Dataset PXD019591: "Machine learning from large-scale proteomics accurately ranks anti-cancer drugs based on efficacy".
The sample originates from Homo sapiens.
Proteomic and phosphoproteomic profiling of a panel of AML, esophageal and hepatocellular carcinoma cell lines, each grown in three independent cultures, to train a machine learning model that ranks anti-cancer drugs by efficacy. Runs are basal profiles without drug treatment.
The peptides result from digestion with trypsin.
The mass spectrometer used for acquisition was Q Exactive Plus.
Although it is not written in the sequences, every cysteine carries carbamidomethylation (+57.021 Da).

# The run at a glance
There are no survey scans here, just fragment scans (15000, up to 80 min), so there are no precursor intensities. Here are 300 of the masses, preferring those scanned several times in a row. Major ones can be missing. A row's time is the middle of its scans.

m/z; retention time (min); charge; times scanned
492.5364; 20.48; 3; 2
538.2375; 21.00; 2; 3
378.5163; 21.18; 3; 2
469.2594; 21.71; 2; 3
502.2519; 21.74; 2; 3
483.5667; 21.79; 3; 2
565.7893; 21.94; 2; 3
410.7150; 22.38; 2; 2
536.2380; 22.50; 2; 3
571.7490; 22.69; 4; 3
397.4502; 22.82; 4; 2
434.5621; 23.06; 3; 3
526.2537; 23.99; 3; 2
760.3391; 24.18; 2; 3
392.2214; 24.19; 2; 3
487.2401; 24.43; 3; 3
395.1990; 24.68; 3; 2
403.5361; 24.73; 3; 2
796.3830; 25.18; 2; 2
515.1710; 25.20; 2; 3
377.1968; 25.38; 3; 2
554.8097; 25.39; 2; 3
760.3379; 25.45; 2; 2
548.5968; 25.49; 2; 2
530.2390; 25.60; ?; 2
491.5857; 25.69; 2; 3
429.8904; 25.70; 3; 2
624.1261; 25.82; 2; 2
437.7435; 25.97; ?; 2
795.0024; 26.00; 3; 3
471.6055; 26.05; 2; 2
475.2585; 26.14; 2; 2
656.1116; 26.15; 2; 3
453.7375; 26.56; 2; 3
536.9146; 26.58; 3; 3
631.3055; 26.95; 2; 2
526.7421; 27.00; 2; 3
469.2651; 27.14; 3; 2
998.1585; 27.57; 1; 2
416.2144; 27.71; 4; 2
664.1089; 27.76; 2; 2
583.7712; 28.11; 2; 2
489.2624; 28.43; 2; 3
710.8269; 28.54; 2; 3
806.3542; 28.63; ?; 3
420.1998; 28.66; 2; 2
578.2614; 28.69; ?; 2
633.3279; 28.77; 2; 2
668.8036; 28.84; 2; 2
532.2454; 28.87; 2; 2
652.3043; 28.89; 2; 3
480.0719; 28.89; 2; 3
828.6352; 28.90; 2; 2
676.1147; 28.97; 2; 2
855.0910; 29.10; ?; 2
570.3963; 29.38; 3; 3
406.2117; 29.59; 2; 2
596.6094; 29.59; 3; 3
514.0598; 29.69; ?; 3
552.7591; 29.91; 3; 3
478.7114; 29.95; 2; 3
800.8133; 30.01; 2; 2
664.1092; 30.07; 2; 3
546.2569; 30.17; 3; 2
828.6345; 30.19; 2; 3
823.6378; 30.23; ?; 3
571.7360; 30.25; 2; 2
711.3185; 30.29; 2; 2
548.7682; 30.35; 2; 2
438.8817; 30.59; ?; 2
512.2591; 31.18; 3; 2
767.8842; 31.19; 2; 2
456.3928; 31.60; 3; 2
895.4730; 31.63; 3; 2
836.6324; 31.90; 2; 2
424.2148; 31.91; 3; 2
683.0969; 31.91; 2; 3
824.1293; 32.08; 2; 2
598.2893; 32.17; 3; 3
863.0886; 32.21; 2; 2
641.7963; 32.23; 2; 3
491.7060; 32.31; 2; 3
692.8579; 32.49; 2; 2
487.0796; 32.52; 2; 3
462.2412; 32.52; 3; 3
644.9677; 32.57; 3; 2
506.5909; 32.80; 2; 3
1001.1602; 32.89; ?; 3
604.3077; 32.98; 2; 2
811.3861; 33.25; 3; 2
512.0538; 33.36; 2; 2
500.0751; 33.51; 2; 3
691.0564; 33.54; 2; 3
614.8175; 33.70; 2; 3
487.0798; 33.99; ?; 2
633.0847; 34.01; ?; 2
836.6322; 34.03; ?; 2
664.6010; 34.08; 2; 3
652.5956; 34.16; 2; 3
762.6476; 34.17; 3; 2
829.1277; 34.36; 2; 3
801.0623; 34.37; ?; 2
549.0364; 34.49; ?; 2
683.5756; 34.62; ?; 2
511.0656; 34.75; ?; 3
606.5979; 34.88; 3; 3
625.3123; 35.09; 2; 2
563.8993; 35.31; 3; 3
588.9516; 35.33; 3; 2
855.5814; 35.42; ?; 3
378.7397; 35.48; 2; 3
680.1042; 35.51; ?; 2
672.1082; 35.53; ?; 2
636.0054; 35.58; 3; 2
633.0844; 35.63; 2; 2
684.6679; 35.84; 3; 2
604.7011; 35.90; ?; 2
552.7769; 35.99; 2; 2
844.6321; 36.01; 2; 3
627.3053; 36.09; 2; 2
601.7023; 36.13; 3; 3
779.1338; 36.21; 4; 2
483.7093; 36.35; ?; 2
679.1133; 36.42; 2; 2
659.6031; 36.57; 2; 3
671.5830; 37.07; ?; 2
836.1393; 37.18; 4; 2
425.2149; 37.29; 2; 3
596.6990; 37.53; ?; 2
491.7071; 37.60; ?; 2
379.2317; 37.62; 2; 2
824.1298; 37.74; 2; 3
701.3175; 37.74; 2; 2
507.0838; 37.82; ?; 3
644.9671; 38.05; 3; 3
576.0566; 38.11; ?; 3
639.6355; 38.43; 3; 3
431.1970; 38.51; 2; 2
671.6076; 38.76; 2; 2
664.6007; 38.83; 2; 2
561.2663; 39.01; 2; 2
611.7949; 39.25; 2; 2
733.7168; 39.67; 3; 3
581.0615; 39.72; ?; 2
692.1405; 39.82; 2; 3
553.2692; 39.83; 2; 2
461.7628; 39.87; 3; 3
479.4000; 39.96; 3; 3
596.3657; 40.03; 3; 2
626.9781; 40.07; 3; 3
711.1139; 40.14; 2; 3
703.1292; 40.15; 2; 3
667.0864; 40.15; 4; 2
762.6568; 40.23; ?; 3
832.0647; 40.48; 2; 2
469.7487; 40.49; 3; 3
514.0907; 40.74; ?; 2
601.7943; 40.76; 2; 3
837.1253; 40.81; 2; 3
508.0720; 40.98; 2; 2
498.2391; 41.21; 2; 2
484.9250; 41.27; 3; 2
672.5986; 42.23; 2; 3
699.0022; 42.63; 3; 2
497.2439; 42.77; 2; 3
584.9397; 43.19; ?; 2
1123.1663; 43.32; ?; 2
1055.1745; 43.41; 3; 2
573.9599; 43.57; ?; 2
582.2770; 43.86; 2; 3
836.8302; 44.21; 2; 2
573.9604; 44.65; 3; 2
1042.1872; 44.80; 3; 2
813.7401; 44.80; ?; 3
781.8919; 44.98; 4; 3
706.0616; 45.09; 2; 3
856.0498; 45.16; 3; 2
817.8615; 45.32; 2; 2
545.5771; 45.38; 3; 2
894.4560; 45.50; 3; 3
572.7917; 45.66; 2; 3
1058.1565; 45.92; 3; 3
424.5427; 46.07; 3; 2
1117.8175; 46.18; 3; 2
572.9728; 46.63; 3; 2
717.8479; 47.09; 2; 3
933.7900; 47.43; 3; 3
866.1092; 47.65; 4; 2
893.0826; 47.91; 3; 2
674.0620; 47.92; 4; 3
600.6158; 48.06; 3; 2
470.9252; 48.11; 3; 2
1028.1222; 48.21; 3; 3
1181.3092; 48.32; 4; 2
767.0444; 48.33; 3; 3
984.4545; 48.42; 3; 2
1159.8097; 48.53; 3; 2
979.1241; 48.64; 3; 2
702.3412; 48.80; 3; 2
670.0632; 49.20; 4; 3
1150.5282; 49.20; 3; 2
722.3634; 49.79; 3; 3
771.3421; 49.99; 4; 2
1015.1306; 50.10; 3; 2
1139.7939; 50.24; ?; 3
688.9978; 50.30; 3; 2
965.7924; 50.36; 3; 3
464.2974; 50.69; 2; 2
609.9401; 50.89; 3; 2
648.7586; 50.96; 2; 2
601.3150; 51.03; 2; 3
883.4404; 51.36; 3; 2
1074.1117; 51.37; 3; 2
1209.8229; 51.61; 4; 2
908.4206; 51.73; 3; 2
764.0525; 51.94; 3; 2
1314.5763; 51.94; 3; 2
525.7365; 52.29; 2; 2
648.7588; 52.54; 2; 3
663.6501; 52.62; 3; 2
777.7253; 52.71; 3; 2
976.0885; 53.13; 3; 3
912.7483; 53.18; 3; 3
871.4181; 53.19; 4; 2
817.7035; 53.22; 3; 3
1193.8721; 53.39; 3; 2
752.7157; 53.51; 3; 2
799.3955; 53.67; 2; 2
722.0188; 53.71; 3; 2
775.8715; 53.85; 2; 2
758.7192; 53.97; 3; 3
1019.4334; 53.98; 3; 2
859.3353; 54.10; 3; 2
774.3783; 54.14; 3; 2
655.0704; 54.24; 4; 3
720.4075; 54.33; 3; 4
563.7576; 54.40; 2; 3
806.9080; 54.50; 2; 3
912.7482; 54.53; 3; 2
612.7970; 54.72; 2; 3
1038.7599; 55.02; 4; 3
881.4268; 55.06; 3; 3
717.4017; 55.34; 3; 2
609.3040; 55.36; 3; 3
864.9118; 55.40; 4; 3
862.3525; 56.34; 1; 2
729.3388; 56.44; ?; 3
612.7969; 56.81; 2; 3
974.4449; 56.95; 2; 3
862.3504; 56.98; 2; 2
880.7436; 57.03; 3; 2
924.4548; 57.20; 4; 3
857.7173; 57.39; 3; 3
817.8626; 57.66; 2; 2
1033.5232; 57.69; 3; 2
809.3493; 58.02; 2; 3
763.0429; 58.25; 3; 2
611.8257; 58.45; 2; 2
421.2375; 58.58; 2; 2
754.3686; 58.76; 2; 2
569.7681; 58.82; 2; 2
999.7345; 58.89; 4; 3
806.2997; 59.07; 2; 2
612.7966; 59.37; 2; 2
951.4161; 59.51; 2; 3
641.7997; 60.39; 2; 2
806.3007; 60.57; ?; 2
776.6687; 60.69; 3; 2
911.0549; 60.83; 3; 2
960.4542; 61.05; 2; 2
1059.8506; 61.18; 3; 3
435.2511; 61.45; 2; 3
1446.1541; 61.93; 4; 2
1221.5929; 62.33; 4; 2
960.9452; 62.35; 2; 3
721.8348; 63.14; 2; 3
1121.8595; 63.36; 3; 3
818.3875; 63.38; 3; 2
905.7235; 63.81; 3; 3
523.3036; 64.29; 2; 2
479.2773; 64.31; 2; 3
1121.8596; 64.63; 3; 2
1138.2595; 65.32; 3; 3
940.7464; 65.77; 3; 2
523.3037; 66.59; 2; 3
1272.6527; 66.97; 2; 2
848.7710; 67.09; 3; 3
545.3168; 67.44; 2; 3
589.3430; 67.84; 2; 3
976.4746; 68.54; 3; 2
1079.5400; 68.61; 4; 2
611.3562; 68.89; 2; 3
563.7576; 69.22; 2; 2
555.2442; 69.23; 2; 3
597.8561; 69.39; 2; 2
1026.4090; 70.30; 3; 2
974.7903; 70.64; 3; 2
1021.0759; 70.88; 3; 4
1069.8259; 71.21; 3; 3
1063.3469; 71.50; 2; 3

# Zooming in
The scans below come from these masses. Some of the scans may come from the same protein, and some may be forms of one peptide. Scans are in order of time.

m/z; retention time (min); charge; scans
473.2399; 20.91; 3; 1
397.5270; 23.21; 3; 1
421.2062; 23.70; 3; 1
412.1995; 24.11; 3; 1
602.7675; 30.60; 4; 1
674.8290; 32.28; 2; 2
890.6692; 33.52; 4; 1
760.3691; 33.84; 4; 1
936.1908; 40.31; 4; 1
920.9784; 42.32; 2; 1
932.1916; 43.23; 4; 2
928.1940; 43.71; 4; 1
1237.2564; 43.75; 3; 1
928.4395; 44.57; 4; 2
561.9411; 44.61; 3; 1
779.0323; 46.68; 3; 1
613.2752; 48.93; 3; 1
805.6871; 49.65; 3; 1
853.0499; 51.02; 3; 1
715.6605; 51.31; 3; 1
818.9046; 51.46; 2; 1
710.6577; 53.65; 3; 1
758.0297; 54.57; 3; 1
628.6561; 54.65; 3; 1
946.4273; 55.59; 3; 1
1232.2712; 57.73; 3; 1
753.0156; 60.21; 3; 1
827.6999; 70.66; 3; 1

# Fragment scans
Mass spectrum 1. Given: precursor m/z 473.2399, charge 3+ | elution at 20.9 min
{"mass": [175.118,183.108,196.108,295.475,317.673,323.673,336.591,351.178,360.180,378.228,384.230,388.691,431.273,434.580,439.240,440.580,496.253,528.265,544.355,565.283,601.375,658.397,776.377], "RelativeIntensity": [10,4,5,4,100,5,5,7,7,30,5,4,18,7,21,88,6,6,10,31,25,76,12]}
Shortlist: {"ARGPGGS(+79.97)PGGLQKR": "99%"}
Peak identities:
y1 175.118
b9-H3PO4++ 360.180
y7++ 378.228
b10-H3PO4++ 388.691
y3 431.273
b5 439.240
precursor-H3PO4+++ 440.580
y4 544.355
b7-H3PO4 565.283
y5 601.375
y6 658.397
b10-H3PO4 776.377

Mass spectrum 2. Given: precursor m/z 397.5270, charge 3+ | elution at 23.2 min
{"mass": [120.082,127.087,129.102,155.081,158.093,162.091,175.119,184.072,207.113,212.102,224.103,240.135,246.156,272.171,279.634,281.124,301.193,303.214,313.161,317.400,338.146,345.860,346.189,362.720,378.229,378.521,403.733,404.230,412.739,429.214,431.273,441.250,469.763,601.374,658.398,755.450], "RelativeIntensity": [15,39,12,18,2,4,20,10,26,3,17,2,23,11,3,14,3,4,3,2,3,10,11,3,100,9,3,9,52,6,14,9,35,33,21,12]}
Against scan 1, the neutral mass is about 227.14 Da lighter. Recurring here: that scan's y1, y3, y5, y6 and y7++. Shifted by that mass: scan 1's b5 to 212.102 (b3 here).
Shortlist: {"GPGGS(+79.97)PGGLQKR": "99%"}
Peak identities:
a2 127.087
b2 155.081
y1-NH3 158.093
y1 175.119
b3 212.102
y5++ 301.193
y2 303.214
b5-H3PO4 338.146
y7++ 378.229
y11+++ 378.521
y8-H3PO4++ 412.739
y3 431.273
y9-H3PO4++ 441.250
y10-H3PO4++ 469.763
y5 601.374
y6 658.398
y7 755.450

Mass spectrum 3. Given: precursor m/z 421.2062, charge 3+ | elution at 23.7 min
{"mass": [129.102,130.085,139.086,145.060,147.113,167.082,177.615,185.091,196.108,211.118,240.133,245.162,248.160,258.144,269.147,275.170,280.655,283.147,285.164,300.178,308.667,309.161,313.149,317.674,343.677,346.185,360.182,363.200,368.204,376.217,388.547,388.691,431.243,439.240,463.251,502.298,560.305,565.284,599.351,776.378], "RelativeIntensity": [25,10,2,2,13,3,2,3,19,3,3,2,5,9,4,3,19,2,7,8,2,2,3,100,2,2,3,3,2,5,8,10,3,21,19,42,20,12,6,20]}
Compared with scan 1, this peptide measures about 156.10 Da lighter. Shared peaks include that scan's b5. Shifted by that mass, divided by the ion's charge: that scan's y3 to 275.170 (y2 here), y6 to 502.298 (y5 here), y7++ to 300.178 (y6++ here).
Shortlist: {"ARGPGGS(+79.97)PGGLQK": "99%"}
Peak identities:
y1-H2O 129.102
y1-NH3 130.085
y1 147.113
b2-NH3 211.118
y2-NH3 258.144
y2 275.170
b7-H3PO4++ 283.147
b3 285.164
y6++ 300.178
b9-H3PO4++ 360.182
y8-H3PO4++ 363.200
int. RGPG 368.204
precursor-H3PO4+++ 388.547
b10-H3PO4++ 388.691
b5 439.240
y5 502.298
b7-H3PO4 565.284
y6 599.351
b10-H3PO4 776.378

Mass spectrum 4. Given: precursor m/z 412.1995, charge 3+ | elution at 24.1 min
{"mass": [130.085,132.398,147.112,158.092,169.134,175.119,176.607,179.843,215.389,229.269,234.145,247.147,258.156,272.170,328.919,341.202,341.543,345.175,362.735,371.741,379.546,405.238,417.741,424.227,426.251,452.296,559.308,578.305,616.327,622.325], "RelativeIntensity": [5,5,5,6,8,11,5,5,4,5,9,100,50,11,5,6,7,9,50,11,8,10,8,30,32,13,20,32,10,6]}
Shortlist: {"RTPS(+79.97)PGPVESK": "98%"}
Peak identities:
y1-NH3 130.085
y1 147.112
y2 234.145
b2 258.156
y3-H2O 345.175
precursor-H3PO4+++ 379.546
b4-H3PO4 424.227
y5 559.308
b6-H3PO4 578.305
y6 616.327

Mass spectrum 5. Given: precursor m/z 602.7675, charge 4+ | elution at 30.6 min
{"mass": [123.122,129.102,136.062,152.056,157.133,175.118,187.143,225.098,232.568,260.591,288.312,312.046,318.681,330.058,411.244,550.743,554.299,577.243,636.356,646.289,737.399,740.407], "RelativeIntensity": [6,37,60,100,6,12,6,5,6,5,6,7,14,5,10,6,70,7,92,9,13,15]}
Shortlist: {"SHS(+79.97)RQAS(+79.97)TDAGTAGALTPQHVR": "10%", "SHSRQAS(+79.97)TDAGT(+79.97)AGALTPQHVR": "5%", "SHS(+79.97)RQASTDAGT(+79.97)AGALTPQHVR": "5%", "SHSRQAS(+79.97)T(+79.97)DAGTAGALTPQHVR": "5%"}
Too few site-determining ions to place the modification firmly.
Peak identities (top candidate):
y1 175.118
b2 225.098
y5++ 318.681
y3 411.244
y5 636.356
y6 737.399

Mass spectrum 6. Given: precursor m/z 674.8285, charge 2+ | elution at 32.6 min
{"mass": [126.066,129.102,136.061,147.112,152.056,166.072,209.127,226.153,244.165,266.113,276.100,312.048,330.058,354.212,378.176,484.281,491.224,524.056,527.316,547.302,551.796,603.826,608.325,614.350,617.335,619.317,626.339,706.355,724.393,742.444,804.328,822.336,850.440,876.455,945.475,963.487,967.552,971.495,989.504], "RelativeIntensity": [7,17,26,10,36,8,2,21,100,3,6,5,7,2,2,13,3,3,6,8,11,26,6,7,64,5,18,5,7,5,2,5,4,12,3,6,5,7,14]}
Shortlist: {"(+42.01)-ATS(+79.97)PQKSPSVPK": "70%", "(+42.01)-AT(+79.97)SPQKSPSVPK": "25%"}
Too few site-determining ions to place the modification firmly.
Peak identities (top candidate):
y1-H2O 129.102
y1 147.112
y2-H2O 226.153
y2 244.165
int. PQK 354.212
y9++ 484.281
y5 527.316
y6 614.350
y7 742.444
b7-H2O 804.328
b7 822.336
y9 967.552

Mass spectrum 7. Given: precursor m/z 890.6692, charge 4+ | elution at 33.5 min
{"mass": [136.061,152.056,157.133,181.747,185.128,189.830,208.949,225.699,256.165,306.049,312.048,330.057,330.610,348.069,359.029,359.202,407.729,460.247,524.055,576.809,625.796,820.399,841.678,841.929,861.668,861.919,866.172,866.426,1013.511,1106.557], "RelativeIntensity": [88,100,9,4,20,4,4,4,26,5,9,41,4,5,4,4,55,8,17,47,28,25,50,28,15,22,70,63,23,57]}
Shortlist: {"ALAAGADS(+79.97)PKTEEARPSPAPGPGTPTGT(+79.97)PTRTPSR": "20%", "ALAAGADSPKTEEARPS(+79.97)PAPGPGTPTGT(+79.97)PTRTPSR": "10%", "ALAAGADSPKTEEARPSPAPGPGT(+79.97)PTGT(+79.97)PTRTPSR": "5%", "ALAAGADS(+79.97)PKTEEARPSPAPGPGTPT(+79.97)GTPTRTPSR": "5%"}
Too few site-determining ions to place the modification firmly.
Peak identities (top candidate):
a2 157.133
b2 185.128
b3 256.165
y3 359.202
y7++ 407.729
y4 460.247
y11-H3PO4++ 576.809
y11++ 625.796
precursor-H3PO4++++ 866.172
b18-H3PO4++ 866.426
b24-H3PO4++ 1106.557

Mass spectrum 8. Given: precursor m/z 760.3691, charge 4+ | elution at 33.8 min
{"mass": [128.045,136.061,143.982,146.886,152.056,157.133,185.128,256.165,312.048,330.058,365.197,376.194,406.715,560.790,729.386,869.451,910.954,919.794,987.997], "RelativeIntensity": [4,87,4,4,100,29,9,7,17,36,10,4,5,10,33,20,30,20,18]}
Shortlist: {"ALAAGADSPKTEEARPSPAPGPGT(+79.97)PTGTPTR": "60%"}
Peak identities:
a2 157.133
b2 185.128
b3 256.165
y7++ 365.197
y8-H3PO4++ 406.715
y12-H3PO4++ 560.790
y7 729.386
y9-H3PO4 869.451
b19++ 910.954
b21++ 987.997

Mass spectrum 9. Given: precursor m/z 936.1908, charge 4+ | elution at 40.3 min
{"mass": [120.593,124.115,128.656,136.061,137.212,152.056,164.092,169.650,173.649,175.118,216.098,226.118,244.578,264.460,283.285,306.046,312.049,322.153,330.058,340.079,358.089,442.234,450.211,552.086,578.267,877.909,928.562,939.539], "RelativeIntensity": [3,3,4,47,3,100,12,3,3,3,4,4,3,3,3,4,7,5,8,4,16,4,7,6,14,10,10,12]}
Shortlist: {"ISQSAPVKQPPPLAPQS(+79.97)PQGGVM(+15.99)GGSNSNQQQQM(+15.99)R": "30%", "ISQSAPVKQPPPLAPQSPQGGVM(+15.99)GGSNS(+79.97)NQQQQM(+15.99)R": "15%", "ISQSAPVKQPPPLAPQSPQGGVM(+15.99)GGS(+79.97)NSNQQQQM(+15.99)R": "10%"}
Too few site-determining ions to place the modification firmly.
Peak identities (top candidate):
y1 175.118
y2 322.153
y3 450.211
y4 578.267

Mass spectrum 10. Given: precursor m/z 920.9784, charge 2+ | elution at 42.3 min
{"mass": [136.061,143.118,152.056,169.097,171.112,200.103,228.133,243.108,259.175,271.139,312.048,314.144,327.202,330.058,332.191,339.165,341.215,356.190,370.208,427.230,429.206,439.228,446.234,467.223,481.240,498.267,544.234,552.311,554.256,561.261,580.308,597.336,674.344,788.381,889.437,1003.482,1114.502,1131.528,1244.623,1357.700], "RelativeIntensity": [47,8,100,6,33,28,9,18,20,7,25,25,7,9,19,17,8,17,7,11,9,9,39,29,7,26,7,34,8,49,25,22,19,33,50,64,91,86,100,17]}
Shortlist: {"VAAQNLIQNTNIDNGQK": "99%"}
Peak identities:
a2 143.118
b2 171.112
int. AQ 200.103
int. NL 228.133
int. QN 243.108
int. AAQ 271.139
int. AQN 314.144
y3 332.191
int. NLI 341.215
int. QNL 356.190
b4 370.208
int. AQNL 427.230
y4-NH3 429.206
y4 446.234
b5-NH3 467.223
y5-NH3 544.234
y5 561.261
b6-NH3 580.308
b6 597.336
y6 674.344
y7 788.381
y8 889.437
y9 1003.482
y10-NH3 1114.502
y10 1131.528
y11 1244.623
y12 1357.700

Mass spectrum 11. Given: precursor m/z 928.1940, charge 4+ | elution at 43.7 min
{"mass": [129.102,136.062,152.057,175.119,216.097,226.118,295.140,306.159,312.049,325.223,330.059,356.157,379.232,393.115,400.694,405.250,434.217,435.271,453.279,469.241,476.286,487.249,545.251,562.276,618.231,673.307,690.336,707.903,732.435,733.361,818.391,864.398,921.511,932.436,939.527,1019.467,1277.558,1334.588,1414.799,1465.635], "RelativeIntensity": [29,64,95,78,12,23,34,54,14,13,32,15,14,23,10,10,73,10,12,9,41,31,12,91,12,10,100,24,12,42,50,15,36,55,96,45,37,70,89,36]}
Shortlist: {"ISQSAPVKQPPPLAPQS(+79.97)PQGGVMGGSNSNQQQQMR": "90%"}
Peak identities:
y1 175.119
int. SQ 216.097
int. QP 226.118
y2 306.159
int. PVK 325.223
int. PPLA 379.232
int. PQS(+79.97) 393.115
int. PPPL 405.250
y3 434.217
int. PVKQ 453.279
b5-H2O 469.241
int. PPPLA 476.286
b5 487.249
y4-NH3 545.251
y4 562.276
int. PQS(+79.97)PQ 618.231
y5-NH3 673.307
y5 690.336
b14++ 707.903
y6 818.391
b9-H2O 921.511
y7 932.436
b9 939.527
y8 1019.467
y11 1277.558
y12 1334.588
b14 1414.799
y13 1465.635

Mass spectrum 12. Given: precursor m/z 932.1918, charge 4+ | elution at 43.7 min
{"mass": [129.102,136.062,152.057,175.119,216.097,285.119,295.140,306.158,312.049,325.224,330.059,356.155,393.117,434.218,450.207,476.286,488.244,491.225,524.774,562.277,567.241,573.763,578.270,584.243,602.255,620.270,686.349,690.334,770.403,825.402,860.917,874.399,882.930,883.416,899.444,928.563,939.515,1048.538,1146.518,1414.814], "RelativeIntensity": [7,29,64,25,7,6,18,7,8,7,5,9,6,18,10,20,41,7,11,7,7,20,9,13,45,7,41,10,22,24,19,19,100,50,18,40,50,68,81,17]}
Shortlist: {"ISQSAPVKQPPPLAPQS(+79.97)PQGGVM(+15.99)GGSNSNQQQQMR": "25%", "ISQSAPVKQPPPLAPQSPQGGVM(+15.99)GGSNS(+79.97)NQQQQMR": "20%", "ISQSAPVKQPPPLAPQSPQGGVM(+15.99)GGS(+79.97)NSNQQQQMR": "10%"}
Too few site-determining ions to place the modification firmly.
Peak identities (top candidate):
y1 175.119
y2 306.158
y3 434.218
y4 562.277
y5 690.334
b14 1414.814

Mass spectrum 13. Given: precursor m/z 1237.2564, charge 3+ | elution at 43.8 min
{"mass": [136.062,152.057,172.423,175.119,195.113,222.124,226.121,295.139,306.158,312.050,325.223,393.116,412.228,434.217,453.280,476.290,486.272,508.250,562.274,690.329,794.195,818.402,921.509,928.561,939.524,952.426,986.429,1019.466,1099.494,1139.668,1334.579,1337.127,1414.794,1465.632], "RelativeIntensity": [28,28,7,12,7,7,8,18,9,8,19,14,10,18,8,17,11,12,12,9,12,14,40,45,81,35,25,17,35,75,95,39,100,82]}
Same neutral mass as scan 11, in a different charge state and at about the same time. Shared peaks include scan 11's y2, y3, y4, y5, y6, y8, y12 and y13.
Shortlist: {"ISQSAPVKQPPPLAPQS(+79.97)PQGGVMGGSNSNQQQQMR": "90%"}
Peak identities:
y1 175.119
int. PP 195.113
y2 306.158
int. PVK 325.223
int. PQS(+79.97) 393.116
y3 434.217
int. PVKQ 453.280
y4 562.274
y5 690.329
y6 818.402
b9-H2O 921.509
b9 939.524
y18++ 952.426
y8 1019.466
y21-H3PO4++ 1099.494
y12 1334.579
b27-H2O++ 1337.127
b14 1414.794
y13 1465.632

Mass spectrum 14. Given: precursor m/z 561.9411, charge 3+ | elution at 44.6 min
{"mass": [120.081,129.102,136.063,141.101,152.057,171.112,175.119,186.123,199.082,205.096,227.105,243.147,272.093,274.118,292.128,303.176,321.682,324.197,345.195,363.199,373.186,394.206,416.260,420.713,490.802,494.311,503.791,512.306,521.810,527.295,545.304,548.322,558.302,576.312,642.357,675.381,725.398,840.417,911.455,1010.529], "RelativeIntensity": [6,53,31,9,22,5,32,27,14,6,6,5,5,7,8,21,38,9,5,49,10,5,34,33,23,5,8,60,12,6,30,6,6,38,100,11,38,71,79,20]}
Shortlist: {"GKGFSVVADT(+79.97)PELQR": "99%"}
Peak identities:
imm. F 120.081
int. VA 171.112
y1 175.119
b2 186.123
int. GF 205.096
b3 243.147
int. GFS-H2O 274.118
int. GFS 292.128
y2 303.176
y5++ 321.682
y6-H3PO4++ 363.199
b4-NH3 373.186
y3 416.260
y7-H3PO4++ 420.713
y4-H2O 527.295
y4 545.304
b6-H2O 558.302
b6 576.312
y5 642.357
b7 675.381
y6-H3PO4 725.398
y7-H3PO4 840.417
y8-H3PO4 911.455
y9-H3PO4 1010.529

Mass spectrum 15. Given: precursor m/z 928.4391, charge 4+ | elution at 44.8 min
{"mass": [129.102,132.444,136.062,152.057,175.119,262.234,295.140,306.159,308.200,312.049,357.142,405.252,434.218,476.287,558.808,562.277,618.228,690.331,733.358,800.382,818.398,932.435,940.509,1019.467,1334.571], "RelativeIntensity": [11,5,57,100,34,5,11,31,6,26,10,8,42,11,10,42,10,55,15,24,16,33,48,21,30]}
Shortlist: {"ISQS(+79.97)APVKQPPPLAPQSPQGGVMGGSNSNQQQQMR as its M+1 isotope": "15%", "IS(+79.97)QSAPVKQPPPLAPQSPQGGVMGGSNSNQQQQMR as its M+1 isotope": "15%", "IS(+79.97)QSAPVKQ(+0.98)PPPLAPQSPQGGVMGGSNSNQQQQMR": "15%", "ISQSAPVKQPPPLAPQS(+79.97)PQGGVMGGSNSNQQQQMR as its M+1 isotope": "15%"}
Peak identities (top candidate):
y1 175.119
y2 306.159
int. PPPL 405.252
y3 434.218
int. PPPLA 476.287
y4 562.277
y5 690.331
y6 818.398
y7 932.435
y8 1019.467
y12 1334.571

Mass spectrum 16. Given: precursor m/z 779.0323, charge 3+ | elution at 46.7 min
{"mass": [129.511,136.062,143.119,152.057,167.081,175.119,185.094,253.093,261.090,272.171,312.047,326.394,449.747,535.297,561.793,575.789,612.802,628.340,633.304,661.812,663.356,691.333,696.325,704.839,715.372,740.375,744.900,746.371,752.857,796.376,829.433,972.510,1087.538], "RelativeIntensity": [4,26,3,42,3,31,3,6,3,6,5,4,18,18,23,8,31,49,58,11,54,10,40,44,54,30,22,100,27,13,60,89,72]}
Shortlist: {"(-17.03)-QPGLRQPS(+79.97)PSHDGSLSPLQDR": "99%"}
Peak identities:
int. PS-H2O 167.081
y1 175.119
int. PS 185.094
int. HD 253.093
b5 535.297
b11-H3PO4++ 575.789
y11++ 612.802
y5 628.340
b12-H3PO4++ 633.304
b13-H3PO4++ 661.812
b6 663.356
y13-NH3++ 696.325
y13++ 704.839
y6 715.372
precursor-H3PO4+++ 746.371
b8-H3PO4 829.433
y9 972.510
y10 1087.538

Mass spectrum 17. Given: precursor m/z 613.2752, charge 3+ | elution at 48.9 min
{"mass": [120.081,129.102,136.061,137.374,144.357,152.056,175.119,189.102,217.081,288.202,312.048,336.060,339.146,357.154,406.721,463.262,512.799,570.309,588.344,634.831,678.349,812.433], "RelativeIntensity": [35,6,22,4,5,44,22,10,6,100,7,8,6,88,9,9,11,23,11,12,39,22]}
Shortlist: {"(-17.03)-QGS(+79.97)FSEDVISHKGDLR": "95%"}
Peak identities:
imm. F 120.081
y1 175.119
int. SE 217.081
y2 288.202
b3 336.060
y7++ 406.721
y8++ 463.262
y9++ 512.799
y10++ 570.309
y5 588.344
y11++ 634.831
y12++ 678.349
y7 812.433

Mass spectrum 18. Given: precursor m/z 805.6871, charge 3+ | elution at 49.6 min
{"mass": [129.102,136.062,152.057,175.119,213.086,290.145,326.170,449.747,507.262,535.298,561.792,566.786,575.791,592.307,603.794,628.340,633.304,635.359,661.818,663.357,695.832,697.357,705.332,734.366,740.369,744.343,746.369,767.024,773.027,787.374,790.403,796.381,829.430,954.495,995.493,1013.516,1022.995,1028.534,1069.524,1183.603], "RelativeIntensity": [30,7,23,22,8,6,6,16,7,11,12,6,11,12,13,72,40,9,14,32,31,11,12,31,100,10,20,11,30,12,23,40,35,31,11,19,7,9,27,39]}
Against scan 16, this peptide measures about 79.96 Da heavier. Recurring here: scan 16's b5, b6, y1 and y5.
Shortlist: {"(-17.03)-QPGLRQPS(+79.97)PSHDGSLS(+79.97)PLQDR": "98%"}
Peak identities:
y1 175.119
y2 290.145
b10-H3PO4++ 507.262
b5 535.298
b11-H3PO4++ 575.791
y11-H3PO4++ 603.794
y5 628.340
b12-H3PO4++ 633.304
a6 635.359
b13-H3PO4++ 661.818
b6 663.357
y13-H3PO4++ 695.832
y6-H3PO4 697.357
b14-H3PO4++ 705.332
precursor-H3PO4+++ 773.027
b8-H3PO4 829.430
y9-H3PO4 954.495
b10-H3PO4 1013.516
y10-H3PO4 1069.524

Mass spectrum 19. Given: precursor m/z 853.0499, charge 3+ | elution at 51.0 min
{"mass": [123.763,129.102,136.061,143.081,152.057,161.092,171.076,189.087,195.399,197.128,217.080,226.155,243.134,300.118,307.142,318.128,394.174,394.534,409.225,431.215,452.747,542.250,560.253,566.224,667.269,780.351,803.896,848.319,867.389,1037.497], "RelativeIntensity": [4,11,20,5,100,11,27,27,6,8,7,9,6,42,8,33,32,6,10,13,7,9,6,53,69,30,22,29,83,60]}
Shortlist: {"TSEIEPKNS(+79.97)PEDLGLSLTGDSCK": "99%"}
Peak identities:
y1-H2O 129.102
a2 161.092
b2-H2O 171.076
b2 189.087
int. SE 217.080
int. PK 226.155
int. EI 243.134
b3-H2O 300.118
y2 307.142
b3 318.128
y3 394.174
b4 431.215
b5-H2O 542.250
b5 560.253
y5 566.224
y6 667.269
y7 780.351
y8 867.389
y10 1037.497

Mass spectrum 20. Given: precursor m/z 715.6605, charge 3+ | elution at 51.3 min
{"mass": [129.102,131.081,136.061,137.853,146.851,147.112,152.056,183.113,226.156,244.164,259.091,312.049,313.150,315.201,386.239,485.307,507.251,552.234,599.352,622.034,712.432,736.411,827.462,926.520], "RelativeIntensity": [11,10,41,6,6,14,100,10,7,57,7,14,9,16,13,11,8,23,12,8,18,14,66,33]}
Shortlist: {"TGTCRIS(+79.97)M(+15.99)SEVDLNVAAPK": "35%", "TGTCRISM(+15.99)S(+79.97)EVDLNVAAPK": "25%", "TGT(+79.97)CRISM(+15.99)SEVDLNVAAPK": "20%", "T(+79.97)GTCRISM(+15.99)SEVDLNVAAPK": "15%"}
Too few site-determining ions to place the modification firmly.
Peak identities (top candidate):
y1-H2O 129.102
a2 131.081
y1 147.112
y2-H2O 226.156
y2 244.164
y3 315.201
y4 386.239
y5 485.307
y6 599.352
y7 712.432
y8 827.462
y9 926.520

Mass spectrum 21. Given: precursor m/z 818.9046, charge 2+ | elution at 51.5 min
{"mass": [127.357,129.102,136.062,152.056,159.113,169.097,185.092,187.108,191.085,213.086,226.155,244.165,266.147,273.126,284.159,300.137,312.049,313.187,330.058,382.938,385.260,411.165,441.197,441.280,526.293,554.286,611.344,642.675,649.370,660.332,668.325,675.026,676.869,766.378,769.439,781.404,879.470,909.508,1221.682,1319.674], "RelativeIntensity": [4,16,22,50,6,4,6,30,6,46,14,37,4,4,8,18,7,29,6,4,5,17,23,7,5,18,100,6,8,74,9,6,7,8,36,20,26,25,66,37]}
Shortlist: {"VSMPDVELNLKS(+79.97)PK": "99%"}
Peak identities:
y1-H2O 129.102
a2 159.113
b2-H2O 169.097
int. PD-CO 185.092
b2 187.108
int. PD 213.086
y2-H2O 226.155
y2 244.165
b3-H2O 300.137
y3-H3PO4 313.187
y3 411.165
int. PDVE 441.197
y4-H3PO4 441.280
y9++ 554.286
y11-H3PO4++ 611.344
y11++ 660.332
int. PDVELN 668.325
y12-H3PO4++ 676.869
y6 766.378
y7 879.470
y11-H3PO4 1221.682
y11 1319.674

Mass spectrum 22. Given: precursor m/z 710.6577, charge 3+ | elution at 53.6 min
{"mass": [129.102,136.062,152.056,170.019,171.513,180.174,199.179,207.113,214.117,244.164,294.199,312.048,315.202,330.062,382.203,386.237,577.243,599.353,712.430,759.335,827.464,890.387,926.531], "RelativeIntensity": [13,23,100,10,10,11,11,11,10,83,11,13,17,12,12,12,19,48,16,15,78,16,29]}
Shortlist: {"TGTCRIS(+79.97)MSEVDLNVAAPK as its M+1 isotope": "35%", "TGTCRISMS(+79.97)EVDLNVAAPK as its M+1 isotope": "25%", "TGT(+79.97)CRISMSEVDLNVAAPK as its M+1 isotope": "15%", "T(+79.97)GTCRISMSEVDLNVAAPK as its M+1 isotope": "15%"}
Too few site-determining ions to place the modification firmly.
Peak identities (top candidate):
y1-H2O 129.102
int. NV 214.117
y2 244.164
y3 315.202
y4 386.237
y6 599.353
y7 712.430
y8 827.464
y9 926.531

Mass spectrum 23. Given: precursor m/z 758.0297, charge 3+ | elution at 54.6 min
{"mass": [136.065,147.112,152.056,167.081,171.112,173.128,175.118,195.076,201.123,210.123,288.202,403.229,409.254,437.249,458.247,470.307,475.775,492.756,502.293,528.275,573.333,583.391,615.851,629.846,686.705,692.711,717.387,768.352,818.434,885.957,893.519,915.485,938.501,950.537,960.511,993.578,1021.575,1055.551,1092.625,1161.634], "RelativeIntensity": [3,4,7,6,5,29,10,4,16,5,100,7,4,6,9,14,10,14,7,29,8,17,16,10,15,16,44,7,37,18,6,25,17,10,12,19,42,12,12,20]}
Shortlist: {"TVIRLPS(+79.97)GSGAAS(+79.97)PTGSAVDIR": "50%", "TVIRLPSGS(+79.97)GAAS(+79.97)PTGSAVDIR": "50%"}
Too few site-determining ions to place the modification firmly.
Peak identities (top candidate):
int. AV 171.112
a2 173.128
y1 175.118
b2 201.123
y2 288.202
y3 403.229
y9++ 458.247
b4 470.307
b10-H3PO4++ 475.775
y10-H3PO4++ 492.756
y4 502.293
y11-H3PO4++ 528.275
y5 573.333
b5 583.391
y7 717.387
y8 818.434
b9-H3PO4 893.519
y9 915.485
b10-H3PO4 950.537
b11-H3PO4 1021.575
y11-H3PO4 1055.551

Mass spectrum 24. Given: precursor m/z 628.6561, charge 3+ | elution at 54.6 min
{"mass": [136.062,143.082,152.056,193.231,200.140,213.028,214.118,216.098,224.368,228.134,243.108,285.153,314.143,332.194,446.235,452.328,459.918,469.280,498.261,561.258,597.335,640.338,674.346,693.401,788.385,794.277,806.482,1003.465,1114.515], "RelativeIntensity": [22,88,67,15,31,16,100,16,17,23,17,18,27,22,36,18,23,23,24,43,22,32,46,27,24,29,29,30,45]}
Against scan 10, this peptide measures about 43.00 Da heavier. Recurring here: scan 10's y3, y4, y5, y6, y7 and y9. Moved by the same mass: that scan's b2 to 214.118, b6 to 640.338.
Shortlist: {"(+43.01)-VAAQNLIQNTNIDNGQK": "85%"}
Peak identities:
b1 143.082
int. NL-CO 200.140
b2 214.118
int. NT 216.098
int. NL 228.134
int. QN 243.108
b3 285.153
int. AQN 314.143
y3 332.194
y4 446.235
y5 561.258
b6 640.338
y6 674.346
y7 788.385
y9 1003.465
y10-NH3 1114.515

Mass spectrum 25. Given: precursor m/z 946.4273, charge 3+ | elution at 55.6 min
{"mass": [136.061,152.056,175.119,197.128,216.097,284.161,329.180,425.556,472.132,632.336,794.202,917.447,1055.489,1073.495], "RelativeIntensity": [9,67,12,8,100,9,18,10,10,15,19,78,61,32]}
Shortlist: {"SQLPTLEQDGGTQNPVSS(+79.97)PGMSQELR as its M+1 isotope": "45%", "SQLPTLEQDGGTQNPVS(+79.97)SPGMSQELR as its M+1 isotope": "15%"}
Too few site-determining ions to place the modification firmly.
Peak identities (top candidate):
y1 175.119
int. PV 197.128
b2 216.097
int. PVS 284.161
b3 329.180
y5 632.336
y8 917.447
y10-H3PO4 1073.495

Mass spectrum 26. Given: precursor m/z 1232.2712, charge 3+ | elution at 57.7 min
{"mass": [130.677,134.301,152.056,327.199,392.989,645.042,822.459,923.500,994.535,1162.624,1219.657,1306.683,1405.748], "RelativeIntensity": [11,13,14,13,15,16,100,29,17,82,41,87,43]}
Shortlist: {"AHSS(+79.97)PASLQLGAVS(+79.97)PGTLTPTGVVSGPAATPTAQHLR": "15%", "AHSS(+79.97)PASLQLGAVSPGTLT(+79.97)PTGVVSGPAATPTAQHLR": "10%", "AHSSPASLQLGAVS(+79.97)PGTLT(+79.97)PTGVVSGPAATPTAQHLR": "5%"}
Too few site-determining ions to place the modification firmly.
Peak identities (top candidate):
y7 822.459
y8 923.500
y9 994.535
y11 1162.624
y12 1219.657
y13 1306.683
y14 1405.748

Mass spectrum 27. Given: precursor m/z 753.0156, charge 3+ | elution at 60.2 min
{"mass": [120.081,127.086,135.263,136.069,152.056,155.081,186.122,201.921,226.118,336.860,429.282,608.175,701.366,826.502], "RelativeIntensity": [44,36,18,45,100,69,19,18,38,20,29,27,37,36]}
Shortlist: {"GPAFNMAS(+79.97)PESDFGINLKGPK": "90%"}
Peak identities:
imm. F 120.081
a2 127.086
b2 155.081
int. KG 186.122
b3 226.118
y4 429.282
y13++ 701.366
y8 826.502

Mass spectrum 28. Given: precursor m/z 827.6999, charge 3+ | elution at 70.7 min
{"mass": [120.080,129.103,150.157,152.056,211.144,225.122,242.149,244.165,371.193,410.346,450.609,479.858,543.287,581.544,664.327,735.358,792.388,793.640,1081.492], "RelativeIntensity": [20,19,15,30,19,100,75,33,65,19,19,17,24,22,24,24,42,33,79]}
Shortlist: {"(+42.01)-SLQYGAEETPLAGS(+79.97)YGAADSFPK": "85%"}
Peak identities:
imm. F 120.080
y1-H2O 129.103
int. PL 211.144
b2-H2O 225.122
int. LQ 242.149
y2 244.165
b3 371.193
y6 664.327
y7 735.358
y8 792.388
y11-H3PO4 1081.492

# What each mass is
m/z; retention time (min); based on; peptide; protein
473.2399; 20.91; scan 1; ARGPGGS(+79.97)PGGLQKR; PPP1R14A
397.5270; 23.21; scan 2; GPGGS(+79.97)PGGLQKR; PPP1R14A
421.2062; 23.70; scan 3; ARGPGGS(+79.97)PGGLQK; PPP1R14A
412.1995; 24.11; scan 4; RTPS(+79.97)PGPVESK; FAM83B
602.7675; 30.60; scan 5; SHS(+79.97)RQAS(+79.97)TDAGTAGALTPQHVR (only a guess); YAP1, if the peptide is right
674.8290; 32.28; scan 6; (+42.01)-ATS(+79.97)PQKSPSVPK (site uncertain); PARVA
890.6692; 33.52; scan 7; ALAAGADS(+79.97)PKTEEARPSPAPGPGTPTGT(+79.97)PTRTPSR (only a guess); TBC1D10B, if the peptide is right
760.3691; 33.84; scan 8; ALAAGADSPKTEEARPSPAPGPGT(+79.97)PTGTPTR (uncertain); TBC1D10B, if the peptide is right
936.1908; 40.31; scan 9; ISQSAPVKQPPPLAPQS(+79.97)PQGGVM(+15.99)GGSNSNQQQQM(+15.99)R (only a guess); YAP1, if the peptide is right
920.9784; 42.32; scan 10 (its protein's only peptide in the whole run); VAAQNLIQNTNIDNGQK; MED29 (rests on one peptide)
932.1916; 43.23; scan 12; ISQSAPVKQPPPLAPQS(+79.97)PQGGVM(+15.99)GGSNSNQQQQMR (only a guess); YAP1, if the peptide is right
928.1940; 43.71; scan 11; ISQSAPVKQPPPLAPQS(+79.97)PQGGVMGGSNSNQQQQMR; YAP1
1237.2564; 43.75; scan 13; ISQSAPVKQPPPLAPQS(+79.97)PQGGVMGGSNSNQQQQMR; YAP1
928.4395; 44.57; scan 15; ISQS(+79.97)APVKQPPPLAPQSPQGGVMGGSNSNQQQQMR as its M+1 isotope (only a guess); YAP1, if the peptide is right
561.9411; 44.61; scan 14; GKGFSVVADT(+79.97)PELQR; LASP1
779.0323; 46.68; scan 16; (-17.03)-QPGLRQPS(+79.97)PSHDGSLSPLQDR; PPP1R14A
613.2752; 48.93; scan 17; (-17.03)-QGS(+79.97)FSEDVISHKGDLR; MACF1
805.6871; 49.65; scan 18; (-17.03)-QPGLRQPS(+79.97)PSHDGSLS(+79.97)PLQDR; PPP1R14A
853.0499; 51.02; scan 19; TSEIEPKNS(+79.97)PEDLGLSLTGDSCK; TP53BP1
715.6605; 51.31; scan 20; TGTCRIS(+79.97)M(+15.99)SEVDLNVAAPK (site uncertain); AHNAK
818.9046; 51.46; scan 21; VSMPDVELNLKS(+79.97)PK; AHNAK
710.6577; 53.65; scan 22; TGTCRIS(+79.97)MSEVDLNVAAPK as its M+1 isotope (site uncertain); AHNAK
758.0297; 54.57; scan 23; TVIRLPS(+79.97)GSGAAS(+79.97)PTGSAVDIR (site uncertain); AHNAK
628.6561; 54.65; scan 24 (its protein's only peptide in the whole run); (+43.01)-VAAQNLIQNTNIDNGQK; MED29 (rests on one peptide)
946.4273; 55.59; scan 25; SQLPTLEQDGGTQNPVSS(+79.97)PGMSQELR as its M+1 isotope (only a guess); YAP1, if the peptide is right
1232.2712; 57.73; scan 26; AHSS(+79.97)PASLQLGAVS(+79.97)PGTLTPTGVVSGPAATPTAQHLR (only a guess); YAP1, if the peptide is right
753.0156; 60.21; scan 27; GPAFNMAS(+79.97)PESDFGINLKGPK; AHNAK
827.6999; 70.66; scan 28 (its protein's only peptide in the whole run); (+42.01)-SLQYGAEETPLAGS(+79.97)YGAADSFPK; RRAGC (rests on one peptide)

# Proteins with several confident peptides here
- Scans 1, 2, 3, 16 and 18: 4 peptides of Protein phosphatase 1 regulatory subunit 14A (PPP1R14A, Q96A00). These scans cover residues 20-33 and 121-141 of its 147 residues.
- Scans 20, 21, 22, 23 and 27: 4 peptides of Neuroblast differentiation-associated protein AHNAK (AHNAK, Q09666). These scans cover residues 204-225, 564-582, 3415-3428 and 5545-5565 of its 5890 residues.